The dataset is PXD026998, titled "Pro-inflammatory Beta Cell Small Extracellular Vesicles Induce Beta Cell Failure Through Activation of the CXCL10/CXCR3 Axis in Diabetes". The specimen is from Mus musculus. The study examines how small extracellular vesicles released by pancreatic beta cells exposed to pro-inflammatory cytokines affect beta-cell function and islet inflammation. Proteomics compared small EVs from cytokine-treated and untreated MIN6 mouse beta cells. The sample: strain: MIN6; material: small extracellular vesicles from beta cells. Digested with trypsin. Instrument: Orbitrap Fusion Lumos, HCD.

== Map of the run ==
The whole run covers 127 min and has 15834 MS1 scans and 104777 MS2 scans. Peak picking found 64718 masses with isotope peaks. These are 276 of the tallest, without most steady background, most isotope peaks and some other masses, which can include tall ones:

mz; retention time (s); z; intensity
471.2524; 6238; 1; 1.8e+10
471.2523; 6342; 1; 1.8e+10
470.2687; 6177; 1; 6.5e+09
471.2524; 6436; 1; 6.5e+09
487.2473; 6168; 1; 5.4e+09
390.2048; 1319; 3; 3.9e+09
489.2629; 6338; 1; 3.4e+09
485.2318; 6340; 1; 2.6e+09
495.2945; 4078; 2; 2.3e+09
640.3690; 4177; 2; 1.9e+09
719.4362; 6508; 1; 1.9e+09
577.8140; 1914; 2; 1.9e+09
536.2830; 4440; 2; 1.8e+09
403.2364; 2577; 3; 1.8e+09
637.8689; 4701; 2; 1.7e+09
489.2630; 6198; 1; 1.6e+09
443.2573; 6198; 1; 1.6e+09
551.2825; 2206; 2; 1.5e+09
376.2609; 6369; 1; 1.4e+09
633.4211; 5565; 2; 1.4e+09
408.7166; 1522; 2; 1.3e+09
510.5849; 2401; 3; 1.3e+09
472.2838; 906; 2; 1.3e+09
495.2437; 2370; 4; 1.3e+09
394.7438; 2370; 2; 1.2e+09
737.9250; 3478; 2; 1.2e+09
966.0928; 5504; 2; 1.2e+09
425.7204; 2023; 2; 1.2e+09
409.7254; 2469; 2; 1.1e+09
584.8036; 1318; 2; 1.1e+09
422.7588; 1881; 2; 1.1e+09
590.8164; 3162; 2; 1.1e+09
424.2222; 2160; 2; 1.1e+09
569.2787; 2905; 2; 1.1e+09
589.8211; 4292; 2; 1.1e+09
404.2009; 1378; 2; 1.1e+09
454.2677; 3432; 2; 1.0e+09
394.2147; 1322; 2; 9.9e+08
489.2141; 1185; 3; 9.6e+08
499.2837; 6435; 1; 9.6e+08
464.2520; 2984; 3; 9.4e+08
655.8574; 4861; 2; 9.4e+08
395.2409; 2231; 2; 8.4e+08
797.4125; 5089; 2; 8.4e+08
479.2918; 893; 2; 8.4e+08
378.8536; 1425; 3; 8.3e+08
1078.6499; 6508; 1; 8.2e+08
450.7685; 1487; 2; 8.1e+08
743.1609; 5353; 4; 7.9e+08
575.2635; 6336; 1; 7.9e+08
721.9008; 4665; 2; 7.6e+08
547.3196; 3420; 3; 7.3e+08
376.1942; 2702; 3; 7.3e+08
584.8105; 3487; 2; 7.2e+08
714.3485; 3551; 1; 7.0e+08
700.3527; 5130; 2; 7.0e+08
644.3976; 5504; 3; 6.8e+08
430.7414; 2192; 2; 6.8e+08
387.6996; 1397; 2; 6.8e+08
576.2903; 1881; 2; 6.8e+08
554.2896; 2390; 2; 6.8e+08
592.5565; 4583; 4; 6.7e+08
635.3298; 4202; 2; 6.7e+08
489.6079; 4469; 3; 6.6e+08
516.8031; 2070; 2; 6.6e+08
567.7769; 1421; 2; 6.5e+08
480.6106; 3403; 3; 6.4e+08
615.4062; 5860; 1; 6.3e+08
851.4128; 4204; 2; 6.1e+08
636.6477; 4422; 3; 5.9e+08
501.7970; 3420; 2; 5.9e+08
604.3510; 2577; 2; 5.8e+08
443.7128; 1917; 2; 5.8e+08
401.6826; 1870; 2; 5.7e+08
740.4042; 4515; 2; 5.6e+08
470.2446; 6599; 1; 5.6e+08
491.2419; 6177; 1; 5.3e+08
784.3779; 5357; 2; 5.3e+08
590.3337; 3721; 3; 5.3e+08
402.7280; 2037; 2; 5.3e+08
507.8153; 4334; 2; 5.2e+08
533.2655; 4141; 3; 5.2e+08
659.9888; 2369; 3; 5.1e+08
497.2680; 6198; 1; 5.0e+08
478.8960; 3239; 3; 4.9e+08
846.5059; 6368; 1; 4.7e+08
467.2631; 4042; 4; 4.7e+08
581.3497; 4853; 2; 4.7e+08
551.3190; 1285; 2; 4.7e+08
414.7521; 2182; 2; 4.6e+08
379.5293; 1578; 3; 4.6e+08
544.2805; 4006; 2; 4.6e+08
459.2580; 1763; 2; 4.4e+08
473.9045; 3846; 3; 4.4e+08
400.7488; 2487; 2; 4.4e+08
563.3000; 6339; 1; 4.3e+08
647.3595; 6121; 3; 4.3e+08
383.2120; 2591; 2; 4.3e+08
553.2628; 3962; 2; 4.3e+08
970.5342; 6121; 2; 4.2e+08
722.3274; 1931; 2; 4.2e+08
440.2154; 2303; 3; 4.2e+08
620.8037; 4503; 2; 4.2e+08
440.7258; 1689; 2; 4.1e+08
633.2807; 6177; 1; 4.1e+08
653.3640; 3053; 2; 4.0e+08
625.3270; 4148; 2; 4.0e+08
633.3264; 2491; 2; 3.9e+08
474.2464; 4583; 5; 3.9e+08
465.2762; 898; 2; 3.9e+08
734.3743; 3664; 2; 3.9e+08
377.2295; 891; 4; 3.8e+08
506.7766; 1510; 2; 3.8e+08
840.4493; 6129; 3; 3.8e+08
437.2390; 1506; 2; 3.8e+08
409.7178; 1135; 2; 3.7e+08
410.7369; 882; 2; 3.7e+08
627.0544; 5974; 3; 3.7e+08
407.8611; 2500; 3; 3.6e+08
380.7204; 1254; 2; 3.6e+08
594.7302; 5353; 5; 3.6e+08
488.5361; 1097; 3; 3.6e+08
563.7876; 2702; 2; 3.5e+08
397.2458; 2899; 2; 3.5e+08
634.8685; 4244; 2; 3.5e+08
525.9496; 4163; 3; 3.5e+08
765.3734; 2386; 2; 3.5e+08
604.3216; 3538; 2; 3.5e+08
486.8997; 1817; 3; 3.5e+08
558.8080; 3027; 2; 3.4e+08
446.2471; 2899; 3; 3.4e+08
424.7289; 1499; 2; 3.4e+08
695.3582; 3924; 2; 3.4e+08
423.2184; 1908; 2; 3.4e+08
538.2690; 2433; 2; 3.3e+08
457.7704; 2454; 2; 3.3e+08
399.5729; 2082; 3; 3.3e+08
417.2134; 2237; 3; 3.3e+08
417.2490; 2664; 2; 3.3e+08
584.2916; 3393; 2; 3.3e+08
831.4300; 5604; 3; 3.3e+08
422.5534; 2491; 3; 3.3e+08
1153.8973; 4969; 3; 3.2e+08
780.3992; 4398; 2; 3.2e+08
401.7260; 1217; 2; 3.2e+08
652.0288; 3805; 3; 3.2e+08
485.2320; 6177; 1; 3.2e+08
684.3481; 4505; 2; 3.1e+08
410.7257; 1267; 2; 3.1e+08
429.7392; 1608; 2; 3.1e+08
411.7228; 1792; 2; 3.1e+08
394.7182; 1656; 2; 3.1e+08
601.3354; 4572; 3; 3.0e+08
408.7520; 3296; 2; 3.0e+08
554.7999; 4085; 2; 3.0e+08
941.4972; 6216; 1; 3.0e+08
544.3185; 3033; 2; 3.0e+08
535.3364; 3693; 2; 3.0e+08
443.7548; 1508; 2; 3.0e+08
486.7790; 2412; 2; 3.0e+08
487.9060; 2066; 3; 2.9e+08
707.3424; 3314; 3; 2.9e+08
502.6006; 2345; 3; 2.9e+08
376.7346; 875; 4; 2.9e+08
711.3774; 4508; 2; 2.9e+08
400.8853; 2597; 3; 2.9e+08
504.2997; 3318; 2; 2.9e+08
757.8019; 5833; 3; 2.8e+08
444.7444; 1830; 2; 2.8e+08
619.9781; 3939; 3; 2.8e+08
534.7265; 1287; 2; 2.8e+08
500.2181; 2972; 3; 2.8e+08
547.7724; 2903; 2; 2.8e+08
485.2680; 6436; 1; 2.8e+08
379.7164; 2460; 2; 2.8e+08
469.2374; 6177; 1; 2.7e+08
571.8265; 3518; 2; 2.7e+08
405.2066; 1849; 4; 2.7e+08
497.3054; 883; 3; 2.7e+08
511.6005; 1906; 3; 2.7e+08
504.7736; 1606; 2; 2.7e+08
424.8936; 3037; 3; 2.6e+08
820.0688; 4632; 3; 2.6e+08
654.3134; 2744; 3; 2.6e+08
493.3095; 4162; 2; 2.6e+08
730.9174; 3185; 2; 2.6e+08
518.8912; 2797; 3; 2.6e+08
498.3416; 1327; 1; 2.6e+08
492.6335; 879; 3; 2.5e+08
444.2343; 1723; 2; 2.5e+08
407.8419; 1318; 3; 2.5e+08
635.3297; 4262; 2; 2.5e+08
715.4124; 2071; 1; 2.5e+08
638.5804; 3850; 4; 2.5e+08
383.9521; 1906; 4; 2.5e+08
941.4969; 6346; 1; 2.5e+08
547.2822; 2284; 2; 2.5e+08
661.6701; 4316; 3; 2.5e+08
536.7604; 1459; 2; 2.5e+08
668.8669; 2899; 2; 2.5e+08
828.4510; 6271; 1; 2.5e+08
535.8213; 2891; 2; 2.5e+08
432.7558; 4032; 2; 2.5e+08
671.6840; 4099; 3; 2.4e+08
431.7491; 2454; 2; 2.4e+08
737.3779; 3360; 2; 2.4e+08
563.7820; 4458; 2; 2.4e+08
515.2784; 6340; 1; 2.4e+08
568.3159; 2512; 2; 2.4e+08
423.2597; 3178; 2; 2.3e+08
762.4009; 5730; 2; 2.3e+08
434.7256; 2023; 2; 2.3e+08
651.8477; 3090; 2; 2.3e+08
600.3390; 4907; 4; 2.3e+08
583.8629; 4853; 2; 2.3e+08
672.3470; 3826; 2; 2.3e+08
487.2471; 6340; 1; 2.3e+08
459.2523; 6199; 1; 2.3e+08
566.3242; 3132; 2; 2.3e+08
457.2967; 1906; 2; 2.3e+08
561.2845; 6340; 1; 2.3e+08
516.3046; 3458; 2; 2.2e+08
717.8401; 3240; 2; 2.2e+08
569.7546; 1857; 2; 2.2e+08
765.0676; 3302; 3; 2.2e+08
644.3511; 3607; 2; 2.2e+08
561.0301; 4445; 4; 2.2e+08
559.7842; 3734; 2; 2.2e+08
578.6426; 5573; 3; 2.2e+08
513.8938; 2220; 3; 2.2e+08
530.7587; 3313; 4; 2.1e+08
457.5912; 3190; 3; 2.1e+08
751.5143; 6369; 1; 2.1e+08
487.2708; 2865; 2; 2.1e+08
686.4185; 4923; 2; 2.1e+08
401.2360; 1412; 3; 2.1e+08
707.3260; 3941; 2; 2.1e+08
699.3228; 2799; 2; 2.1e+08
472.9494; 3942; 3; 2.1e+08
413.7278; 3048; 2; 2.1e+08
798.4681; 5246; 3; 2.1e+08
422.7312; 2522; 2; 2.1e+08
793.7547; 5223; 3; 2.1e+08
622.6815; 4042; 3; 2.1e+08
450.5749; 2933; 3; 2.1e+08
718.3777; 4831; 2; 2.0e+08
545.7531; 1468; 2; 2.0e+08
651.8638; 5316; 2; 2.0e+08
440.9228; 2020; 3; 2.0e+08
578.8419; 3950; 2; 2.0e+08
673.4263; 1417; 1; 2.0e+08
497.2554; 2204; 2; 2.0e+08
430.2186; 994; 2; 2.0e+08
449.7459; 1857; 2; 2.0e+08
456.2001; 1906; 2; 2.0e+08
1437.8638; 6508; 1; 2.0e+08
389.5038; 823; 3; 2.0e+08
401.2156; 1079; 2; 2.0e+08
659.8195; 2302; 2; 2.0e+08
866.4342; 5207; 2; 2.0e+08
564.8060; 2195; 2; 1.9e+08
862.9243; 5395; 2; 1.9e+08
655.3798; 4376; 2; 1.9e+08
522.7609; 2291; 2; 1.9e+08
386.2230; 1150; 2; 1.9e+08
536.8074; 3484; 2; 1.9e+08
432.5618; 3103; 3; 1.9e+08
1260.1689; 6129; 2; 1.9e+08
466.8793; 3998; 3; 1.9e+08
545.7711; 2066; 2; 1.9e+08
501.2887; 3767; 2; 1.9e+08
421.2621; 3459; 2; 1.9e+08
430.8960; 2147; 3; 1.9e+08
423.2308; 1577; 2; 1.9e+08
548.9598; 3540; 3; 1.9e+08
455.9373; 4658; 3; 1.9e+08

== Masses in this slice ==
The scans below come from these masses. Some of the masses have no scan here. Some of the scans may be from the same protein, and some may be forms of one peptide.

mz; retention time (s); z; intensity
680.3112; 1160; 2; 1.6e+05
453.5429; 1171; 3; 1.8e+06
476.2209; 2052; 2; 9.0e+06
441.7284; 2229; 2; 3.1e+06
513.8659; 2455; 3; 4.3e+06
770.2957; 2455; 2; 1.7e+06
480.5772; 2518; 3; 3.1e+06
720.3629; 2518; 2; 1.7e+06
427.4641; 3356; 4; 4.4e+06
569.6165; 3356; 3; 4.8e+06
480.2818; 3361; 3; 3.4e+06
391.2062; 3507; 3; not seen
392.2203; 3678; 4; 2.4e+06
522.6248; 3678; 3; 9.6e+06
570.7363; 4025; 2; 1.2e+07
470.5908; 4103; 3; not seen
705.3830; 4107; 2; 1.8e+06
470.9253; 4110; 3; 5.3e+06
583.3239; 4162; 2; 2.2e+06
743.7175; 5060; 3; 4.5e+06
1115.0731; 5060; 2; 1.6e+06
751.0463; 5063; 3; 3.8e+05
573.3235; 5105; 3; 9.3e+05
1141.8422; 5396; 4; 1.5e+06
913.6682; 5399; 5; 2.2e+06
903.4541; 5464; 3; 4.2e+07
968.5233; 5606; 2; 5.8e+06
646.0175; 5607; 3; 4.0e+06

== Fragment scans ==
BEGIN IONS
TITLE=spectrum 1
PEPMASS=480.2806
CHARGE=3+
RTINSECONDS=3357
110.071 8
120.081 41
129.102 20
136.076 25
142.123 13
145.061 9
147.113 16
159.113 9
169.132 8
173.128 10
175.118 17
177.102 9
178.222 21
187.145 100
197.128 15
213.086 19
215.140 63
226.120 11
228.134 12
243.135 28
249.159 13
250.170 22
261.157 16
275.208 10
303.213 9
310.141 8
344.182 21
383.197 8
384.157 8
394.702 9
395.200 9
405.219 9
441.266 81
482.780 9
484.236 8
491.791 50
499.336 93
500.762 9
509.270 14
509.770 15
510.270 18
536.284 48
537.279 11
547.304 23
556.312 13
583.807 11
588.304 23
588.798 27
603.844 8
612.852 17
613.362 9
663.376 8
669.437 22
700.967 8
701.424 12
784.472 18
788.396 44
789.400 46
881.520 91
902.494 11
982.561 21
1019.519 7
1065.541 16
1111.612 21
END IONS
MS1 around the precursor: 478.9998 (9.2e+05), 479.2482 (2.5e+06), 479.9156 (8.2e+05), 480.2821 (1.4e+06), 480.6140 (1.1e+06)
Ranked matches:
- ITIETPDGIPVKR [firm]
Annotated peaks:
ion	m/z
a2	187.145
y4	499.336
y8	881.520
y8++	441.266
b2	215.140
y9++	491.791
internal IE	243.135
y10-H2O++	547.304
y6	669.437
y4++	250.170
y10	1111.612
internal TIE	344.182
y9	982.561
internal PD	213.086
y7	784.472
y11++	612.852
y1	175.118
b2-H2O	197.128
y10++	556.312
y2	303.213
y9-H2O++	482.780
y12++	663.376
y11-H2O++	603.844

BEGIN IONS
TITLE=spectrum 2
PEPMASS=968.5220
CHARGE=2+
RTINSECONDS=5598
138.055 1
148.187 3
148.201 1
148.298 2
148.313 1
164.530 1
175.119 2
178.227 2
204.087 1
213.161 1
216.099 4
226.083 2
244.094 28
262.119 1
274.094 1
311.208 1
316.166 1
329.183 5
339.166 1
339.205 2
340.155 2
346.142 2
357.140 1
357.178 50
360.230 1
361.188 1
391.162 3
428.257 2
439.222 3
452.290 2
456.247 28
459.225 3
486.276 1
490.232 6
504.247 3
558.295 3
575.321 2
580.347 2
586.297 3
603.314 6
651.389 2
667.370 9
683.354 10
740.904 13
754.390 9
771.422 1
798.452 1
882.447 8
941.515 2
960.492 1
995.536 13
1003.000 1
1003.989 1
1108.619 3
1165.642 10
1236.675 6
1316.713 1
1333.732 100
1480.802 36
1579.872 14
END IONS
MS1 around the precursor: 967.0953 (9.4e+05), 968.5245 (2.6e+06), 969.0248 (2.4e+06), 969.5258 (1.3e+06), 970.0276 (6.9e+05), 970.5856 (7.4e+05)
Ranked matches:
- NEIVFPAGILQAPFYTR [firm]
Source protein: Endothelin-converting enzyme 1 (Ece1, Q4PZA2)
Annotated peaks:
ion	m/z
y12	1333.732
b3	357.178
y13	1480.802
b2	244.094
b4	456.247
y14	1579.872
y8	995.536
y13++	740.904
y5	683.354
y10	1165.642
y12++	667.370
y6	754.390
y7	882.447
y11	1236.675
b5	603.314
a3	329.183
a2	216.099
y9	1108.619
y4	586.297
b2-H2O	226.083
a5	575.321
internal PAGILQ	580.347
internal PAGIL	452.290
y1	175.119
internal PAGI	339.205
b9	941.515
b3-NH3	340.155
b3-H2O	339.166
y12-NH3	1316.713
internal FPA	316.166
internal IVF	360.230
internal IV	213.161

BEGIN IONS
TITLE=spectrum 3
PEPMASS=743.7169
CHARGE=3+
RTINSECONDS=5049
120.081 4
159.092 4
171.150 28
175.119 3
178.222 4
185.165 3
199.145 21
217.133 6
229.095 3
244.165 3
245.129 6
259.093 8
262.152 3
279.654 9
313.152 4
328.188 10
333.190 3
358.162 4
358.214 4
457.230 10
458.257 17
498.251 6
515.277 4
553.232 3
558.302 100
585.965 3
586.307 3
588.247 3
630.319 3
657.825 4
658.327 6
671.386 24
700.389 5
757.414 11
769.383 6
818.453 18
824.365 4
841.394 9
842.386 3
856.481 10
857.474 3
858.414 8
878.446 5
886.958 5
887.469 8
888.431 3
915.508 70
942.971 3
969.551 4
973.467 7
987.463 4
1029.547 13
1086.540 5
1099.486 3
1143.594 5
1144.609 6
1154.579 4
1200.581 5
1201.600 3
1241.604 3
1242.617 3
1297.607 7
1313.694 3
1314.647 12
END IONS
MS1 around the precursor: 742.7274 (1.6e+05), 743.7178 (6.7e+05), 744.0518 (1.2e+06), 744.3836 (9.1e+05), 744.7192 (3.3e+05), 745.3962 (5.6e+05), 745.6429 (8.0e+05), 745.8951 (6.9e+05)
Ranked matches:
- VVEEPNTFGLNNPFLPQASR [firm]
Source protein: N-acetylglucosamine-1-phosphotransferase subunit gamma (Gnptg, Q6S5C2)
Annotated peaks:
ion	m/z
y5	558.302
y8	915.508
a2	171.150
y6	671.386
b2	199.145
y7	818.453
y8++	458.257
y9	1029.547
b12	1314.647
b4	457.230
b3	328.188
y5++	279.654
internal EE	259.093
b9	973.467
b12-NH3	1297.607
internal PF	245.129
internal PF-CO	217.133
b7	769.383
y10	1143.594
b10	1086.540
y16-NH3++	878.446
b11	1200.581
y16++	886.958
internal PFL	358.214
imm. F	120.081
y9++	515.277
internal PNT	313.152
internal VEE	358.162
y2	262.152
y12	1313.694
y1	175.119
y3	333.190
internal NN	229.095
y17-NH3++	942.971

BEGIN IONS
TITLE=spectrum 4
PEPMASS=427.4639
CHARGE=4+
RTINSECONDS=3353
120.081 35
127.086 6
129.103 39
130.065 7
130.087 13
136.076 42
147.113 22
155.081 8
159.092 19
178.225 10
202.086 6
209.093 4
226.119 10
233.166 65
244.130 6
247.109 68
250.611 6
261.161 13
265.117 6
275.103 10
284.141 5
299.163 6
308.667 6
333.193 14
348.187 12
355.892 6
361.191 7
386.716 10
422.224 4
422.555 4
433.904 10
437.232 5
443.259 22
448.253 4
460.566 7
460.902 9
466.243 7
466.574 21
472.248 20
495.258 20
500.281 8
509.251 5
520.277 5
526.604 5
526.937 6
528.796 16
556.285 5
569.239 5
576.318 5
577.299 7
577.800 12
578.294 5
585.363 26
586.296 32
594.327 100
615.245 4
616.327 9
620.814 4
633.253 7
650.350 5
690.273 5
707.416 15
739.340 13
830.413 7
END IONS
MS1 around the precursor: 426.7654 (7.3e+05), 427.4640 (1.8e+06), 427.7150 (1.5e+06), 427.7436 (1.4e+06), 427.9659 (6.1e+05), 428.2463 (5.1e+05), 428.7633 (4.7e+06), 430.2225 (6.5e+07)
Ranked matches:
- EYDKDGNLRPWWK [firm]
Source protein: Endothelin-converting enzyme 1 (Ece1, Q4PZA2)
Annotated peaks:
ion	m/z
imm. Y	136.076
y1-H2O	129.103
y9++	586.296
y1	147.113
y6++	443.259
y11+++	472.248
imm. W	159.092
y8++	528.796
y2	333.193
y1-NH3	130.087
y9-NH3++	577.800
y5++	386.716
b2-H2O	275.103
y10+++	433.904
y4	616.327
y7++	500.281
y9-H2O++	577.299
b5-H2O	633.253
y4++	308.667
a2	265.117
y12+++ isotope	526.937
y12+++	526.604
b6-H2O	690.273
y8-NH3++	520.277
y10++	650.350

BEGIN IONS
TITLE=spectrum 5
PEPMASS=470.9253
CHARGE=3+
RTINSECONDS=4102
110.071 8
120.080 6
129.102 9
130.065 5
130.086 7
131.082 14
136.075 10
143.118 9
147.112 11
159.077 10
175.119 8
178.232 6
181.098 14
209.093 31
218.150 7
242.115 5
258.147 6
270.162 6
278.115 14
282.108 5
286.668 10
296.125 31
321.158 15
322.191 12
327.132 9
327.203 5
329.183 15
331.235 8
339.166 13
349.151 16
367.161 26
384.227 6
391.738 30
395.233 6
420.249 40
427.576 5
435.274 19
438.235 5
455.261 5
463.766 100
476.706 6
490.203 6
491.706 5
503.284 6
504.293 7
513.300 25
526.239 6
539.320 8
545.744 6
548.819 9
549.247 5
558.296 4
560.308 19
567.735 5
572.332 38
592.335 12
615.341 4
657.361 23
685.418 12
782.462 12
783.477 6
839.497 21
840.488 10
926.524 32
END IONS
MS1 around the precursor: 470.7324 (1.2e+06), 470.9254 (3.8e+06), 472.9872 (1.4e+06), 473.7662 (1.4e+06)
Ranked matches:
- EPSAVSGPLHLFR isolated at M+1 [firm]
Source protein: N-acetylglucosamine-1-phosphotransferase subunit gamma (Gnptg, Q6S5C2)
Annotated peaks:
ion	m/z
y8++	463.766
y7++	420.249
y4	572.332
y8	926.524
b3-H2O	296.125
b2-H2O	209.093
y6++	391.738
b4-H2O	367.161
y9++	513.300
y7	839.497
y3	435.274
internal SA-CO	131.082
y6	782.462
y11++	592.335
y5	685.418
y2	322.191
y4++	286.668
internal SA	159.077
y10++	548.819
y1	175.119
imm. H	110.071
y9-H2O++	504.293
imm. F	120.080
internal SAV	258.147
y12+++	427.576
internal SGP	242.115

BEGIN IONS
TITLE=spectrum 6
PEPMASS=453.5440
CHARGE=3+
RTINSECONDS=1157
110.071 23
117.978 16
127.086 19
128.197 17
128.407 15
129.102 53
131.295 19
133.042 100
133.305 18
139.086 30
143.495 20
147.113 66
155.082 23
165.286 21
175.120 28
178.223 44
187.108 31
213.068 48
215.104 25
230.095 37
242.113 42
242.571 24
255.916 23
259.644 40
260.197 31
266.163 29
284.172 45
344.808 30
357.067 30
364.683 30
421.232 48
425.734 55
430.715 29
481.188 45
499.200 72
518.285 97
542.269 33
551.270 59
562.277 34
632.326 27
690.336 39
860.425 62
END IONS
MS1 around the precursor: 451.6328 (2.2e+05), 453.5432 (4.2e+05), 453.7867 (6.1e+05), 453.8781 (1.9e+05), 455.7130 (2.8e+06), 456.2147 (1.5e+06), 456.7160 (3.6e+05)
Ranked matches:
- C(cam)PPGSPMNPHHK [firm]
Source protein: Endothelin-converting enzyme 1 (Ece1, Q4PZA2)
Annotated peaks:
ion	m/z
a1	133.042
y4	518.285
b5	499.200
y1	147.113
y7	860.425
y10++	551.270
y1-H2O	129.102
y3	421.232
b5-H2O	481.188
y2	284.172
internal PGS	242.113
y4++	259.644
a2	230.095
y10-H2O++	542.269
y2-H2O	266.163
y7++	430.715
y5	632.326
imm. H	110.071
internal PG	155.082
internal PG-CO	127.086

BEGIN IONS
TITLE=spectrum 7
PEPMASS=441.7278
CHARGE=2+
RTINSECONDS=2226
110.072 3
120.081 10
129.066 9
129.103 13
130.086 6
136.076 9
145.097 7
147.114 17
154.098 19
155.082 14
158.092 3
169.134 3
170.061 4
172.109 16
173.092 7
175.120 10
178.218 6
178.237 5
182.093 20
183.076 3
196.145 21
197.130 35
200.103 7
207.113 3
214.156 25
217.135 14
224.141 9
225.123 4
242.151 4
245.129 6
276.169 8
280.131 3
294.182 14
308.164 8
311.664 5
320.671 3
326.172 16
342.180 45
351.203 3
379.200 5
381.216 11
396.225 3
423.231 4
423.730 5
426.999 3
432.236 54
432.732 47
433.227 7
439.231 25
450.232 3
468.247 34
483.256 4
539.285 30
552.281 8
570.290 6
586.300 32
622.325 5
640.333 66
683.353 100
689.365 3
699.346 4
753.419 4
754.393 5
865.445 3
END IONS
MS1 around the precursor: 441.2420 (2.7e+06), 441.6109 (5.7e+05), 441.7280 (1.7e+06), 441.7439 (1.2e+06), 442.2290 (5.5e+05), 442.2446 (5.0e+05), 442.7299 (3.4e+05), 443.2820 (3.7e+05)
Compared with scan 2, this peptide measures about 1053.59 Da lighter. The peaks in common include that scan's y1, y4, y5 and y6.
Ranked matches:
- QAPFYTR [firm]
Source protein: Endothelin-converting enzyme 1 (Ece1, Q4PZA2)
Annotated peaks:
ion	m/z
y5	683.353
y5++	342.180
y4	586.300
y3	439.231
b2-H2O	182.093
a2	172.109
imm. F	120.081
y1	175.120
imm. Y	136.076
y2	276.169
b2	200.103
y6	754.393
b2-NH3	183.076
b3-NH3	280.131
y1-NH3	158.092

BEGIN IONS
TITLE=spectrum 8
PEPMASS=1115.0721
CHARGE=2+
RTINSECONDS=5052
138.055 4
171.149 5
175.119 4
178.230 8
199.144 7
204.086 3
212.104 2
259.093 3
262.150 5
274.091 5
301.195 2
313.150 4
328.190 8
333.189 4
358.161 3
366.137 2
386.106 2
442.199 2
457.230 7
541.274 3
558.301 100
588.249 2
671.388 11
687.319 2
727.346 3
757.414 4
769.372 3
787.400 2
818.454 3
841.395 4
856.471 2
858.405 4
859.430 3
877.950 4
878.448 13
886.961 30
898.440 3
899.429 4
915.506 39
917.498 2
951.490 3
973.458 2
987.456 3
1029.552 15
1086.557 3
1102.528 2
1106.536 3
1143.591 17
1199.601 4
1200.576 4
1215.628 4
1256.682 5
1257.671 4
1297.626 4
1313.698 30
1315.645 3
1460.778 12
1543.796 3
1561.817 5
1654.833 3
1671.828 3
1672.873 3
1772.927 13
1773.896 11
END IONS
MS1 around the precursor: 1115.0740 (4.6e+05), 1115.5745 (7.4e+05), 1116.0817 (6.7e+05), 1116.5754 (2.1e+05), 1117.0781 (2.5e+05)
The same neutral mass as scan 3, at another charge and at about the same time. Recurring here: that scan's y5, y6, y7, y8, y9, y10, y12 and y16++.
Ranked matches:
- VVEEPNTFGLNNPFLPQASR [firm]
Source protein: N-acetylglucosamine-1-phosphotransferase subunit gamma (Gnptg, Q6S5C2)
Annotated peaks:
ion	m/z
y5	558.301
y8	915.506
y16++	886.961
y12	1313.698
y10	1143.591
y9	1029.552
y16-NH3++	878.448
y16	1772.927
y13	1460.778
y6	671.388
b3	328.190
b2	199.144
b4	457.230
y2	262.150
y11	1256.682
a2	171.149
y14	1561.817
y3	333.189
internal PNT	313.150
b8-NH3	899.429
y16-H2O++	877.950
b11	1200.576
y1	175.119
b12-NH3	1297.626
b8-H2O	898.440
internal EE	259.093
internal VEE	358.161
b10	1086.557
y5-NH3	541.274
y17++	951.490
b15	1671.828
y7	818.454
y14-H2O	1543.796
b15-NH3	1654.833
b7	769.372
precursor-NH3++	1106.536
b9	973.458
internal PN	212.104

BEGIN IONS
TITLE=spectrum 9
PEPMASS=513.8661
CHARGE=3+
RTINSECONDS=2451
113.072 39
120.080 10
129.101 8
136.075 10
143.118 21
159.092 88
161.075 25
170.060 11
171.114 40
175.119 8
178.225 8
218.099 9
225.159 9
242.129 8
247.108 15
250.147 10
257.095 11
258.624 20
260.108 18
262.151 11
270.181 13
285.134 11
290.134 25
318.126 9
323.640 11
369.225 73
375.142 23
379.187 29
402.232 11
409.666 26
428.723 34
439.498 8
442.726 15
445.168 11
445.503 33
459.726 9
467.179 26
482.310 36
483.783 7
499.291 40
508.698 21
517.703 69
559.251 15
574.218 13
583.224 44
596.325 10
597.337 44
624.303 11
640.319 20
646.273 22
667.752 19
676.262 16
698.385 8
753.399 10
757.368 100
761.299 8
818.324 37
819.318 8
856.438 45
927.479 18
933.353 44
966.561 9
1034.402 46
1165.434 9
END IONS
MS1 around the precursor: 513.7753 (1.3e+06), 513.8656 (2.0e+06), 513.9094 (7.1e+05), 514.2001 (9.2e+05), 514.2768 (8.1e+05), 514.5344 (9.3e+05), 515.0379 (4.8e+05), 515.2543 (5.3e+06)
Ranked matches:
- GMWMTDGDSC(cam)HSR [firm]
Source protein: N-acetylglucosamine-1-phosphotransferase subunit gamma (Gnptg, Q6S5C2)
Annotated peaks:
ion	m/z
imm. W	159.092
y9++	517.703
y9	1034.402
y10++	583.224
y8	933.353
y7	818.324
y7++	409.666
y8++	467.179
a2	161.075
y5	646.273
y9-H2O++	508.698
y11-NH3++	667.752
y11++	676.262
y10-H2O++	574.218
y2	262.151
y5++	323.640
y10	1165.434
y1	175.119
y6	761.299

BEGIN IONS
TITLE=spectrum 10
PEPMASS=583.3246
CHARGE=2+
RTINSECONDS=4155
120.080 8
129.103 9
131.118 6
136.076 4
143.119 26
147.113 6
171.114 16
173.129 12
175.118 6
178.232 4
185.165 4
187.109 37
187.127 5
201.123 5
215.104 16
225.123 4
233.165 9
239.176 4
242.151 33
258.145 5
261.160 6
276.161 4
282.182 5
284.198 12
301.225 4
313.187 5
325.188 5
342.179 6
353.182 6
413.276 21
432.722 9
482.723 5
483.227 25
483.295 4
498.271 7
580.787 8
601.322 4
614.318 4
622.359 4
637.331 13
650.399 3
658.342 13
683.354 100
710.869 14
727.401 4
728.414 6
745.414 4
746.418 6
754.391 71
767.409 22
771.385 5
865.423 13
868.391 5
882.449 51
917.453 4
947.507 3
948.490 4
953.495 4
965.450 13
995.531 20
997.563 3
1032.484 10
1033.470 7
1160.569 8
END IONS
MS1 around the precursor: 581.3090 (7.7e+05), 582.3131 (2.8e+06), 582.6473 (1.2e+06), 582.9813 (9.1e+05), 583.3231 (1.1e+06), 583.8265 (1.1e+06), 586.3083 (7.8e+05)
Against scan 7, the neutral mass is about 283.19 Da heavier. Shared peaks include that scan's y1, y5, y5++ and y6. Moved by the same mass: scan 7's b2 to 483.295 (b5 here).
Ranked matches:
- GILQAPFYTR [firm]
Source protein: Endothelin-converting enzyme 1 (Ece1, Q4PZA2)
Annotated peaks:
ion	m/z
y5	683.354
y6	754.391
y7	882.449
internal LQ	242.151
a2	143.119
y8	995.531
b2	171.114
y7-NH3	865.423
b3	284.198
y7-H2O++	432.722
imm. F	120.080
y8++	498.271
y5++	342.179
y1	175.118
internal LQA	313.187
b5	483.295
imm. Y	136.076

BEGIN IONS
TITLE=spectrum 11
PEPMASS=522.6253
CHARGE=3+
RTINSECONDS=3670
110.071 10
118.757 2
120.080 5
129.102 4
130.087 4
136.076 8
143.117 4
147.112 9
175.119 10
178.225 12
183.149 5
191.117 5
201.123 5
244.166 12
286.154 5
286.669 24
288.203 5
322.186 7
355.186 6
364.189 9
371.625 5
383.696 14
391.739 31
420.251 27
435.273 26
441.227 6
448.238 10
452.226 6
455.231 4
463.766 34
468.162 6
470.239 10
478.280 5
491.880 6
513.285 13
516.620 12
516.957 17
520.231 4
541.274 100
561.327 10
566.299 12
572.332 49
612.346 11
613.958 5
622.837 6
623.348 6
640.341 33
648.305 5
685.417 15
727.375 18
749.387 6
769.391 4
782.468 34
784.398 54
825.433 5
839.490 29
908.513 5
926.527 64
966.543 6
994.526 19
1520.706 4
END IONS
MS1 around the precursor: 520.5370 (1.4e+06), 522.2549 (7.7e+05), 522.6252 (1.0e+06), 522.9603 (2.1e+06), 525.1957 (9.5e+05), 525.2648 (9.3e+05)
Ranked matches:
- REPSAVSGPLHLFR [firm]
Source protein: N-acetylglucosamine-1-phosphotransferase subunit gamma (Gnptg, Q6S5C2)
Annotated peaks:
ion	m/z
b5	541.274
y8	926.527
b8	784.398
y4	572.332
y6	782.468
y8++	463.766
b6	640.341
y6++	391.739
y7	839.490
y7++	420.251
y3	435.273
y4++	286.669
b10	994.526
b7	727.375
precursor-NH3+++	516.957
y5	685.417
b8-H2O++	383.696
precursor-H2O+++	516.620
b11++	566.299
a6	612.346
b4	470.239
imm. H	110.071
y1	175.119
b7++	364.189
y2	322.186
b12++	622.837
a10	966.543
b7-H2O++	355.186
b9++	441.227
b4-H2O	452.226
y8-H2O	908.513
imm. F	120.080
b2	286.154

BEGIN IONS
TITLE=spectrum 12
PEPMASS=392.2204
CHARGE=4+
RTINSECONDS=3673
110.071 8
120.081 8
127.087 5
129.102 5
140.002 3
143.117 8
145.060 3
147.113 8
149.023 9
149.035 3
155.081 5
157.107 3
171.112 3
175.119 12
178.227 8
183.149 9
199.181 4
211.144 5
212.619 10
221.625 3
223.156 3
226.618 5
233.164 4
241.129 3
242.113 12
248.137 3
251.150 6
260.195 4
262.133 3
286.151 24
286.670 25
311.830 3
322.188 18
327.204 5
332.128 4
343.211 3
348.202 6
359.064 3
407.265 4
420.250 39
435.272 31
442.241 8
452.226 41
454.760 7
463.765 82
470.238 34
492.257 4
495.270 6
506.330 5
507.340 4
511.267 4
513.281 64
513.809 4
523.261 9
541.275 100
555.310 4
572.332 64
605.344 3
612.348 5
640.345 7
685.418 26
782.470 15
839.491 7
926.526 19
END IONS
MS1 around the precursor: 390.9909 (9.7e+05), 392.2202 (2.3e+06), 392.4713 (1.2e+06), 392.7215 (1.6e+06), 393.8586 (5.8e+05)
The same neutral mass as scan 11, in a different charge state and at about the same time. The peaks in common include that scan's y4, y4++, y5, y6, y7, y7++, y8 and y8++.
Ranked matches:
- REPSAVSGPLHLFR [firm]
Source protein: N-acetylglucosamine-1-phosphotransferase subunit gamma (Gnptg, Q6S5C2)
Annotated peaks:
ion	m/z
b5	541.275
y8++	463.765
y4	572.332
a5	513.281
b4-H2O	452.226
y7++	420.250
b4	470.238
y3	435.272
y5	685.418
y4++	286.670
b2	286.151
y8	926.526
y2	322.188
y6	782.470
y1	175.119
internal SGP	242.113
internal PL-CO	183.149
b5-H2O	523.261
internal AV-CO	143.117
imm. H	110.071
a4	442.241
imm. F	120.081
b6	640.345
y8-H2O++	454.760
y7	839.491
internal LH	251.150
internal PLH	348.202
a6	612.348
internal GP	155.081
internal PL	211.144
internal GP-CO	127.087
b4-H2O++	226.618
y4-NH3	555.310
internal SG	145.060
b5-H2O++	262.133
internal LH-CO	223.156
y5++	343.211
internal AV	171.112

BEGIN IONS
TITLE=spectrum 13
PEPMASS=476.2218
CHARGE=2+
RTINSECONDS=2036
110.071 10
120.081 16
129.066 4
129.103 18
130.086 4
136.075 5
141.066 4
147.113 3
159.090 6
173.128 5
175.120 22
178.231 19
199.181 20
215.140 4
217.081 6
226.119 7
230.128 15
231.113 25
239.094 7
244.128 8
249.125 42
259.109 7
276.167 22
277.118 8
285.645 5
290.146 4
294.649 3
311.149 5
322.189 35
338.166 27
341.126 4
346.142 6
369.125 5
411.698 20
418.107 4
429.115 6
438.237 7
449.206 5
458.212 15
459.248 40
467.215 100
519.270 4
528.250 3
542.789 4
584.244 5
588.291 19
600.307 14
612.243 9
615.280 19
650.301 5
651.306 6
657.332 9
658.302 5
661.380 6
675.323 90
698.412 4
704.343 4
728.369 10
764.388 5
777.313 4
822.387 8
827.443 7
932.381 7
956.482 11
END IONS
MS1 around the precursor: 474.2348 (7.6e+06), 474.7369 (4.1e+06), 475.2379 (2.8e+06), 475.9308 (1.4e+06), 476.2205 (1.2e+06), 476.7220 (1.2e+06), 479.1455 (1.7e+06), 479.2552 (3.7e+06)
Ranked matches:
- EFSEHFR [firm]
Source protein: Endothelin-converting enzyme 1 (Ece1, Q4PZA2)
Annotated peaks:
ion	m/z
precursor-H2O++	467.215
y5	675.323
a2	249.125
y3	459.248
y2	322.189
y5++	338.166
y1	175.120
y6++	411.698
y4	588.291
imm. F	120.081
imm. H	110.071
b5-H2O	612.243
y6	822.387
b2	277.118
b2-H2O	259.109
internal SE	217.081
b3-H2O	346.142
y4-H2O++	285.645
y5-NH3	658.302
b6	777.313
y4++	294.649

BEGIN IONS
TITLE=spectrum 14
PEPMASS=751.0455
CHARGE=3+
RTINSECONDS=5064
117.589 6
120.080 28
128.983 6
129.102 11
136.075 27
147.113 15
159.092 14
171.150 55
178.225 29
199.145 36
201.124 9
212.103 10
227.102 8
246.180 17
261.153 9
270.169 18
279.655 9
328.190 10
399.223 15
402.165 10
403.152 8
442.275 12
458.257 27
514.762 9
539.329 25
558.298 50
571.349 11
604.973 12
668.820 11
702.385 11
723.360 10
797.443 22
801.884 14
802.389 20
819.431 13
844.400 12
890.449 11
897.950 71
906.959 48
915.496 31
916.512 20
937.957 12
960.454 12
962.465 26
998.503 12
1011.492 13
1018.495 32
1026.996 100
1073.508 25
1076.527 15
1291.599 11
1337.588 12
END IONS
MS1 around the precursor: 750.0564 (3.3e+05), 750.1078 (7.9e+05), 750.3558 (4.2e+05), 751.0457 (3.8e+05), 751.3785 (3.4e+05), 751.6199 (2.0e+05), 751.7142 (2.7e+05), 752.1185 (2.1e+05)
Ranked matches:
- VVEEPNTFGLNNPFLPQASR with a sodium ion in place of a proton (+21.982 Da); the site is not settled [tentative]
Source protein: N-acetylglucosamine-1-phosphotransferase subunit gamma (Gnptg, Q6S5C2), if the peptide is right
Annotated peaks:
ion	m/z
y18++	1026.996
a2	171.150
y5	558.298
b2	199.145
y18-NH3++	1018.495
y8	915.496
imm. F	120.080
y8++	458.257
y17++	962.465
y19++	1076.527
b3	328.190
y5++	279.655

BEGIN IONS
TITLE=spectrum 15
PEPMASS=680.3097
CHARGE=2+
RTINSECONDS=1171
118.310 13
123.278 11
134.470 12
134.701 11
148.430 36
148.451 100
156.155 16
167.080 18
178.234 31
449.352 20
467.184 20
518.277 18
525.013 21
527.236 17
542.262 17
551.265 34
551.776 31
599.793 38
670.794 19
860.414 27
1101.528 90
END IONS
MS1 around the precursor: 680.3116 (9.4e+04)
Ranked matches:
- C(cam)PPGSPMNPHHK isolated at M+1 [good]
Source protein: Endothelin-converting enzyme 1 (Ece1, Q4PZA2)
Annotated peaks:
ion	m/z
y10	1101.528
y11++	599.793
y10++	551.265
y7	860.414
precursor-H2O++	670.794
y4	518.277
y10-H2O++	542.262

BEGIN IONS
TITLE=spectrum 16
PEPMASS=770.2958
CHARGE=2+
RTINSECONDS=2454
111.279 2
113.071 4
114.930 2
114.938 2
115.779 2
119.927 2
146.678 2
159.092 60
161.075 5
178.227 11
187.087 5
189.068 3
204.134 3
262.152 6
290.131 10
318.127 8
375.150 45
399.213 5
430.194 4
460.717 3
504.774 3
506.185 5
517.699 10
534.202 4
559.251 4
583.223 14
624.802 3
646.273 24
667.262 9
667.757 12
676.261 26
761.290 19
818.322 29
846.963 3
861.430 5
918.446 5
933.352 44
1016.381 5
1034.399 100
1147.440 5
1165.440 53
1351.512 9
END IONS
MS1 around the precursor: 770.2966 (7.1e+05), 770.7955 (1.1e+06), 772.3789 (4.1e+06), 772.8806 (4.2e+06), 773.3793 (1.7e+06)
Same neutral mass as scan 9, in a different charge state and at about the same time. Shared peaks include that scan's y6, y7, y8, y9, y9++, y10, y10++ and y11++.
Ranked matches:
- GMWMTDGDSC(cam)HSR [firm]
Source protein: N-acetylglucosamine-1-phosphotransferase subunit gamma (Gnptg, Q6S5C2)
Annotated peaks:
ion	m/z
y9	1034.399
imm. W	159.092
y10	1165.440
b3	375.150
y8	933.352
y7	818.322
y11++	676.261
y5	646.273
y6	761.290
y10++	583.223
y11-NH3++	667.757
internal MW-CO	290.131
y9++	517.699
y11-H2O++	667.262
y11	1351.512
internal MW	318.127
y2	262.152
y10-H2O	1147.440
y3	399.213
y9-H2O	1016.381
b4	506.185
a2	161.075
internal WMTD	534.202
y4	559.251
b2	189.068

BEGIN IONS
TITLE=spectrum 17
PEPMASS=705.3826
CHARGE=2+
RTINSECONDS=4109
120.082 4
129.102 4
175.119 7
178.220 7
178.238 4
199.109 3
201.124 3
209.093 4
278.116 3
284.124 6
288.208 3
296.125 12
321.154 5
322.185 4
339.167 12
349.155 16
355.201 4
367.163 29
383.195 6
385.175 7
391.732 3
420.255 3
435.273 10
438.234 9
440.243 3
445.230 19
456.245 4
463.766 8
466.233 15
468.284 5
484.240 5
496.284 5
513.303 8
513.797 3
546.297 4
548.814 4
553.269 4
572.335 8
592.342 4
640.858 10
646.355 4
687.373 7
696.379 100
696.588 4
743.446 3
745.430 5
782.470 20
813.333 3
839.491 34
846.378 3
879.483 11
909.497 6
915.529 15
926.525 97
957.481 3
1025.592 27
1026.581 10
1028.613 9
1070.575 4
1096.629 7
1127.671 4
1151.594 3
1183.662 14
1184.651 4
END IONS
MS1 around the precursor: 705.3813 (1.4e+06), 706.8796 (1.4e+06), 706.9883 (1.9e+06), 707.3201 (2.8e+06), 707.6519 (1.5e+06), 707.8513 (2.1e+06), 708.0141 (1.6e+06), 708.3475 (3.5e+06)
Against scan 12, this peptide measures about 156.10 Da lighter. The peaks in common include scan 12's y2, y3, y4, y6, y7, y7++, y8 and y8++. Shifted by that mass: scan 12's b5 to 385.175 (b4 here), b6 to 484.240 (b5 here).
Ranked matches:
- EPSAVSGPLHLFR [firm]
Source protein: N-acetylglucosamine-1-phosphotransferase subunit gamma (Gnptg, Q6S5C2)
Annotated peaks:
ion	m/z
precursor-H2O++	696.379
y8	926.525
y7	839.491
b4-H2O	367.163
y9	1025.592
y6	782.470
b5-H2O	466.233
y11	1183.662
b3-H2O	296.125
y12++	640.858
y3	435.273
y8++	463.766
y9++	513.303
y4	572.335
y1	175.119
b4	385.175
y10	1096.629
y8-NH3	909.497
b5	484.240
y11++	592.342
internal PSAV	355.201
b11-H2O	1070.575
imm. F	120.082
y2	322.185
a5	456.245
b6-H2O	553.269
b2-H2O	209.093
y10++	548.814
b10-H2O	957.481
a2	199.109
y6++	391.732
y7++	420.255

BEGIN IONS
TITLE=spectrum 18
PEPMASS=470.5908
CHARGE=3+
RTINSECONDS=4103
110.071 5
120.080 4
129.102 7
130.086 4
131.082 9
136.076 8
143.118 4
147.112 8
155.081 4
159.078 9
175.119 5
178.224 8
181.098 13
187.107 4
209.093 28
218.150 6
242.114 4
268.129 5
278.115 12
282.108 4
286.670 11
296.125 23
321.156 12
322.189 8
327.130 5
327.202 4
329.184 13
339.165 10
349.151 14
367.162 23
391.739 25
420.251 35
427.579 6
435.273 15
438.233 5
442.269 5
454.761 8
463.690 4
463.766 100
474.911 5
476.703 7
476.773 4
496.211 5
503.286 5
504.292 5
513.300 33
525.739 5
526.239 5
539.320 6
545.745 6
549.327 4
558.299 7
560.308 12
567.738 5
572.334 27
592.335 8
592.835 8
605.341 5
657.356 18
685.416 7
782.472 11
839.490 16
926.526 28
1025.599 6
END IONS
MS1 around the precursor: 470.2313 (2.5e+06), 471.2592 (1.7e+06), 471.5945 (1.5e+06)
The same neutral mass as scan 17, at another charge and at about the same time. The peaks in common include that scan's y6++, y7, y7++, y8, y8++, y9, y9++ and y11++.
Ranked matches:
- EPSAVSGPLHLFR [firm]
Source protein: N-acetylglucosamine-1-phosphotransferase subunit gamma (Gnptg, Q6S5C2)
Annotated peaks:
ion	m/z
y8++	463.766
y7++	420.251
y9++	513.300
b2-H2O	209.093
y8	926.526
y4	572.334
y6++	391.739
b4-H2O	367.162
b3-H2O	296.125
y7	839.490
y3	435.273
y6	782.472
y4++	286.670
internal SA-CO	131.082
internal SA	159.078
y11++ isotope	592.835
y8-H2O++	454.761
y2	322.189
y11++	592.335
y5	685.416
y12+++	427.579
y9	1025.599
y9-H2O++	504.292
y1	175.119
imm. H	110.071
internal SGP	242.114
internal GP	155.081
imm. F	120.080
internal VS	187.107

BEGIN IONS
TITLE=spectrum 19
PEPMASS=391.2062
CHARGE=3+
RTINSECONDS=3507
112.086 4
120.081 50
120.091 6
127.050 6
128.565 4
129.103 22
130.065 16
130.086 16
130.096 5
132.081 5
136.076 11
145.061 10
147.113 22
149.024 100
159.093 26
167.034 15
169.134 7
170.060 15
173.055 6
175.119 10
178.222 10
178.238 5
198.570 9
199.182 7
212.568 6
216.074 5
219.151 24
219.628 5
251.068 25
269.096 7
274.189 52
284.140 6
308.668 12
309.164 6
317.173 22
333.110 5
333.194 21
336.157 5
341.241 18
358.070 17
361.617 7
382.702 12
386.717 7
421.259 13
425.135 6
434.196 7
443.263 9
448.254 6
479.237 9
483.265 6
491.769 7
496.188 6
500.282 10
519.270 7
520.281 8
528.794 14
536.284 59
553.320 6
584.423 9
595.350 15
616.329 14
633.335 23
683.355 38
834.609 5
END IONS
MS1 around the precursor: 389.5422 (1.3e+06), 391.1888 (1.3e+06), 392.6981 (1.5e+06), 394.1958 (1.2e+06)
Against scan 4, the neutral mass is about 535.23 Da lighter. Recurring here: scan 4's y1, y2, y4, y4++, y5++, y6++, y7++ and y8++.
Ranked matches:
- DGNLRPWWK [firm]
Source protein: Endothelin-converting enzyme 1 (Ece1, Q4PZA2)
Annotated peaks:
ion	m/z
imm. W	159.093
y1	147.113
y1-H2O	129.103
y2	333.194
y1-NH3	130.086
y4	616.329
y8++	528.794
y4++	308.668
y7++	500.282
a2	145.061
y6++	443.263
y8-NH3++	520.281
y5++	386.717
y7-NH3++	491.769
y3	519.270
b2	173.055
imm. R-NH3	112.086

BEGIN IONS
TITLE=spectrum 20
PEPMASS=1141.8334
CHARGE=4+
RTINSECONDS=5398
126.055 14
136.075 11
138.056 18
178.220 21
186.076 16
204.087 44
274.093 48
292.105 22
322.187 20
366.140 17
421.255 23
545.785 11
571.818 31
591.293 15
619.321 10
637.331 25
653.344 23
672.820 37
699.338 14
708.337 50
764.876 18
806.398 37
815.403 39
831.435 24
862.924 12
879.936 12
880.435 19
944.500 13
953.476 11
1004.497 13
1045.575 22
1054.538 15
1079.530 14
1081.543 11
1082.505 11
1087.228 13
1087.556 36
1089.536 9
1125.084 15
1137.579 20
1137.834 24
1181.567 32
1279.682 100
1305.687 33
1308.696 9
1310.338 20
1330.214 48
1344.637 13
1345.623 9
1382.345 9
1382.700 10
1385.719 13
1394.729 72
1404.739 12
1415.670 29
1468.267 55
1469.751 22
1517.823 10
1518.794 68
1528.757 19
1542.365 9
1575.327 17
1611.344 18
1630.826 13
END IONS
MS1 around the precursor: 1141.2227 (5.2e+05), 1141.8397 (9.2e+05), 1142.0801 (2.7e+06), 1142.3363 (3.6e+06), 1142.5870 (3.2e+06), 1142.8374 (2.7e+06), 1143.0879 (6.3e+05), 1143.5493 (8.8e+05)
Ranked matches:
- LAHVSEPSTC(cam)VYALTFETPLVC(cam)HPHSLLVYPTLSEALQQR [firm]
Source protein: N-acetylglucosamine-1-phosphotransferase subunit gamma (Gnptg, Q6S5C2)
Annotated peaks:
ion	m/z
y22++	1279.682
y24++	1394.729
y26++	1518.794
y25++	1468.267
b13++	708.337
y23++	1330.214
b15++	815.403
b15-H2O++	806.398
b12++	672.820
b29+++ isotope	1087.556
y11	1305.687
b11	1181.567
y10++	571.818
b13	1415.670
b6	637.331
y7	831.435
precursor-NH3++++ isotope	1137.834
y11++	653.344
b4	421.255
y9	1045.575
b3	322.187
precursor-NH3++++	1137.579
b16-H2O++ isotope	880.435
b14	1528.757
b14++	764.876
y27++	1575.327
y19++	1125.084
b11++	591.293
b13-H2O++	699.338
b29+++	1087.228
b12	1344.637
y8	944.500
y24-H2O++	1385.719
b16-H2O++	879.936
y12	1404.739
imm. Y	136.075
b10	1082.505
y13	1517.823
b6-H2O	619.321

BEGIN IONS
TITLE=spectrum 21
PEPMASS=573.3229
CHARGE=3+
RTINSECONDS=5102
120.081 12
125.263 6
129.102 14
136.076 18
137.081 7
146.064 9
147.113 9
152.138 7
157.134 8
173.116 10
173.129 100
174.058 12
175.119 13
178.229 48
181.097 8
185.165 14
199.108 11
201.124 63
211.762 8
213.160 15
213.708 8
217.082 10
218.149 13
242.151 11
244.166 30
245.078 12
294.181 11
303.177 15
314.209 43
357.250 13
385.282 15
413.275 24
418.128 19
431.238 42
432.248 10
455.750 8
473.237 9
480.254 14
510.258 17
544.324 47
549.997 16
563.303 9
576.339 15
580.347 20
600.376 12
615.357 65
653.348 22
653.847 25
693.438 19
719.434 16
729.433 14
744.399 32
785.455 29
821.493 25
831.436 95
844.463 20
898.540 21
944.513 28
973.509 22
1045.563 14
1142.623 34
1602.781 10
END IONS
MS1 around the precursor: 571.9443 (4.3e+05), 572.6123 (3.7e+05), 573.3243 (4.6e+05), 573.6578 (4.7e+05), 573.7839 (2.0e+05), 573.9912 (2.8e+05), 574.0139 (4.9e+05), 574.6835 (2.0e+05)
Relative to scan 20, this peptide measures about 2846.36 Da lighter. The peaks in common include that scan's y7, y8, y9 and y11++.
Ranked matches:
- SLLVYPTLSEALQQR [firm]
Source protein: N-acetylglucosamine-1-phosphotransferase subunit gamma (Gnptg, Q6S5C2)
Annotated peaks:
ion	m/z
a2	173.129
y7	831.436
y5	615.357
b2	201.124
y4	544.324
b3	314.209
y3	431.238
y10	1142.623
y6	744.399
y8	944.513
y11++ isotope	653.847
b4	413.275
y11++	653.348
imm. Y	136.076
a4	385.282
internal LV	213.160
y2	303.177
b5	576.339
y9	1045.563
internal LV-CO	185.165
y1	175.119
internal PT	199.108
internal LQ	242.151
internal SE	217.082
y10-NH3++	563.303
internal PT-H2O	181.097

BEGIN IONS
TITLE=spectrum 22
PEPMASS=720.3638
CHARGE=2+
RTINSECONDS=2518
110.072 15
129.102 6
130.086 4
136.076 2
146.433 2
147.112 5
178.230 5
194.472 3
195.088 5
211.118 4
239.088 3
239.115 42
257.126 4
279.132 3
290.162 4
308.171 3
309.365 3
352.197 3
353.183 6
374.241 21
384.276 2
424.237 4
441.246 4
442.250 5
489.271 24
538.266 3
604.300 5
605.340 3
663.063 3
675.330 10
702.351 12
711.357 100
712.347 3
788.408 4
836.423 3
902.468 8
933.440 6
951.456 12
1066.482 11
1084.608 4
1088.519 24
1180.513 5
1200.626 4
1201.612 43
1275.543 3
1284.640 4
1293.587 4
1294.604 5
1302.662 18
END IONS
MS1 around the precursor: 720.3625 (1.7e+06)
Ranked matches:
- HTLGENIADN(deam)GGLK [firm]
Source protein: Endothelin-converting enzyme 1 (Ece1, Q4PZA2)
Annotated peaks:
ion	m/z
precursor-H2O++	711.357
y12	1201.612
b2	239.115
y11	1088.519
y5	489.271
y4	374.241
y13	1302.662
imm. H	110.072
b9	951.456
b10	1066.482
y7	675.330
y9	902.468
b9-H2O	933.440
y1-H2O	129.102
y6	604.300
y1	147.112
b12	1180.513
b13	1293.587
a2	211.118
y8	788.408
y1-NH3	130.086
y13-H2O	1284.640
b3	352.197
b8	836.423
b5	538.266

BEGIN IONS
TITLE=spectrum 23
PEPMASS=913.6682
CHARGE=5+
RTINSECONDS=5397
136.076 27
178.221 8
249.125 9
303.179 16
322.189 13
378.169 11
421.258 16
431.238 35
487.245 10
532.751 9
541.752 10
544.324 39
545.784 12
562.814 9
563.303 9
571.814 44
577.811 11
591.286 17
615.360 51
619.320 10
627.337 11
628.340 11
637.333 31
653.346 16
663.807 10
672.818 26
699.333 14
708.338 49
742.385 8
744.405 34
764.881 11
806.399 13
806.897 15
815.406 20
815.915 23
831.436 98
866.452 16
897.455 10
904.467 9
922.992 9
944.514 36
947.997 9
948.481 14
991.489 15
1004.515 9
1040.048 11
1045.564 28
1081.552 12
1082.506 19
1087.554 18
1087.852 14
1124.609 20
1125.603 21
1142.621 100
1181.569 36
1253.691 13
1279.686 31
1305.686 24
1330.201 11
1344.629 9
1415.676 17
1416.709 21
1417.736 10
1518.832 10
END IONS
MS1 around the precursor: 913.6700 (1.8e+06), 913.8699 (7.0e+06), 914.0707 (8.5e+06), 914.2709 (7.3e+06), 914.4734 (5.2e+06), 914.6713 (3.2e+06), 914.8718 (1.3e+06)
Same neutral mass as scan 20, at another charge and at about the same time. Recurring here: scan 20's y7, y8, y9, y10++, y11, y11++, y22++ and y23++.
Ranked matches:
- LAHVSEPSTC(cam)VYALTFETPLVC(cam)HPHSLLVYPTLSEALQQR [firm]
Source protein: N-acetylglucosamine-1-phosphotransferase subunit gamma (Gnptg, Q6S5C2)
Annotated peaks:
ion	m/z
y10	1142.621
y7	831.436
y5	615.360
b13++	708.338
y10++	571.814
y4	544.324
b11	1181.569
y8	944.514
y3	431.238
y6	744.405
b6	637.333
y22++	1279.686
y9	1045.564
imm. Y	136.076
b12++	672.818
y11	1305.686
b15++ isotope	815.915
y10-NH3	1125.603
b15++	815.406
y10-H2O	1124.609
b10	1082.506
b13	1415.676
b11++	591.286
y2	303.179
y11++	653.346
b4	421.258
b15-H2O++ isotope	806.897
b13-H2O++	699.333
b3	322.189
b15-H2O++	806.399
internal TFE	378.169
y23++	1330.201
b14++	764.881
b10++	541.752
b6-H2O	619.320
b12-H2O++	663.807
y10-H2O++	562.814
internal TF	249.125
y10-NH3++	563.303
b12	1344.629
b10-H2O++	532.751

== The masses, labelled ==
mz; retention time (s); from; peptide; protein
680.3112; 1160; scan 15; C(cam)PPGSPMNPHHK isolated at M+1; Ece1
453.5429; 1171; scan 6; C(cam)PPGSPMNPHHK; Ece1
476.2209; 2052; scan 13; EFSEHFR; Ece1
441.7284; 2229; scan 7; QAPFYTR; Ece1
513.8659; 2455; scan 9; GMWMTDGDSC(cam)HSR; Gnptg
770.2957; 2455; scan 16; GMWMTDGDSC(cam)HSR; Gnptg
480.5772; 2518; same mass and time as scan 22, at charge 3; HTLGENIADN(deam)GGLK; Ece1
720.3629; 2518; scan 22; HTLGENIADN(deam)GGLK; Ece1
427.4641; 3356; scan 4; EYDKDGNLRPWWK; Ece1
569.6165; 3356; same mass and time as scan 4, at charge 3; EYDKDGNLRPWWK; Ece1
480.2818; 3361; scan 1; ITIETPDGIPVKR; -
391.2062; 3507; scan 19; DGNLRPWWK; Ece1
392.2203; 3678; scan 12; REPSAVSGPLHLFR; Gnptg
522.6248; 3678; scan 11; REPSAVSGPLHLFR; Gnptg
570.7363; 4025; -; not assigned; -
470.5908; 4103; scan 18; EPSAVSGPLHLFR; Gnptg
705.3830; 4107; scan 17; EPSAVSGPLHLFR; Gnptg
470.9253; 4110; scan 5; EPSAVSGPLHLFR isolated at M+1; Gnptg
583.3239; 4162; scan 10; GILQAPFYTR; Ece1
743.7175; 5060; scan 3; VVEEPNTFGLNNPFLPQASR; Gnptg
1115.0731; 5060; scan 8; VVEEPNTFGLNNPFLPQASR; Gnptg
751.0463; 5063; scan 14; VVEEPNTFGLNNPFLPQASR and a sodium ion in place of a proton (+21.982 Da), position not fixed by the fragments (only a guess); Gnptg, if the peptide is right
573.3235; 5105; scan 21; SLLVYPTLSEALQQR; Gnptg
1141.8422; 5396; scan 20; LAHVSEPSTC(cam)VYALTFETPLVC(cam)HPHSLLVYPTLSEALQQR; Gnptg
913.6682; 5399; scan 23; LAHVSEPSTC(cam)VYALTFETPLVC(cam)HPHSLLVYPTLSEALQQR; Gnptg
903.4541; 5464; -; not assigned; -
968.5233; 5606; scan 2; NEIVFPAGILQAPFYTR; Ece1
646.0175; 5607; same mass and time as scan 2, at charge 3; NEIVFPAGILQAPFYTR; Ece1

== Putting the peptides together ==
- Scans 2, 4, 6, 7, 10, 13, 15, 19 and 22: 8 peptides of Endothelin-converting enzyme 1 (Ece1, Q4PZA2). These scans cover residues 573-589, 618-630, 662-675 and 747-765 of its 769 residues.
- Scans 3, 5, 8, 9, 11, 12, 16, 17, 18, 20, 21 and 23: 6 peptides of N-acetylglucosamine-1-phosphotransferase subunit gamma (Gnptg, Q6S5C2). These scans cover residues 29-48, 53-66, 120-132 and 148-187 of its 307 residues. Scan 14 may belong here too.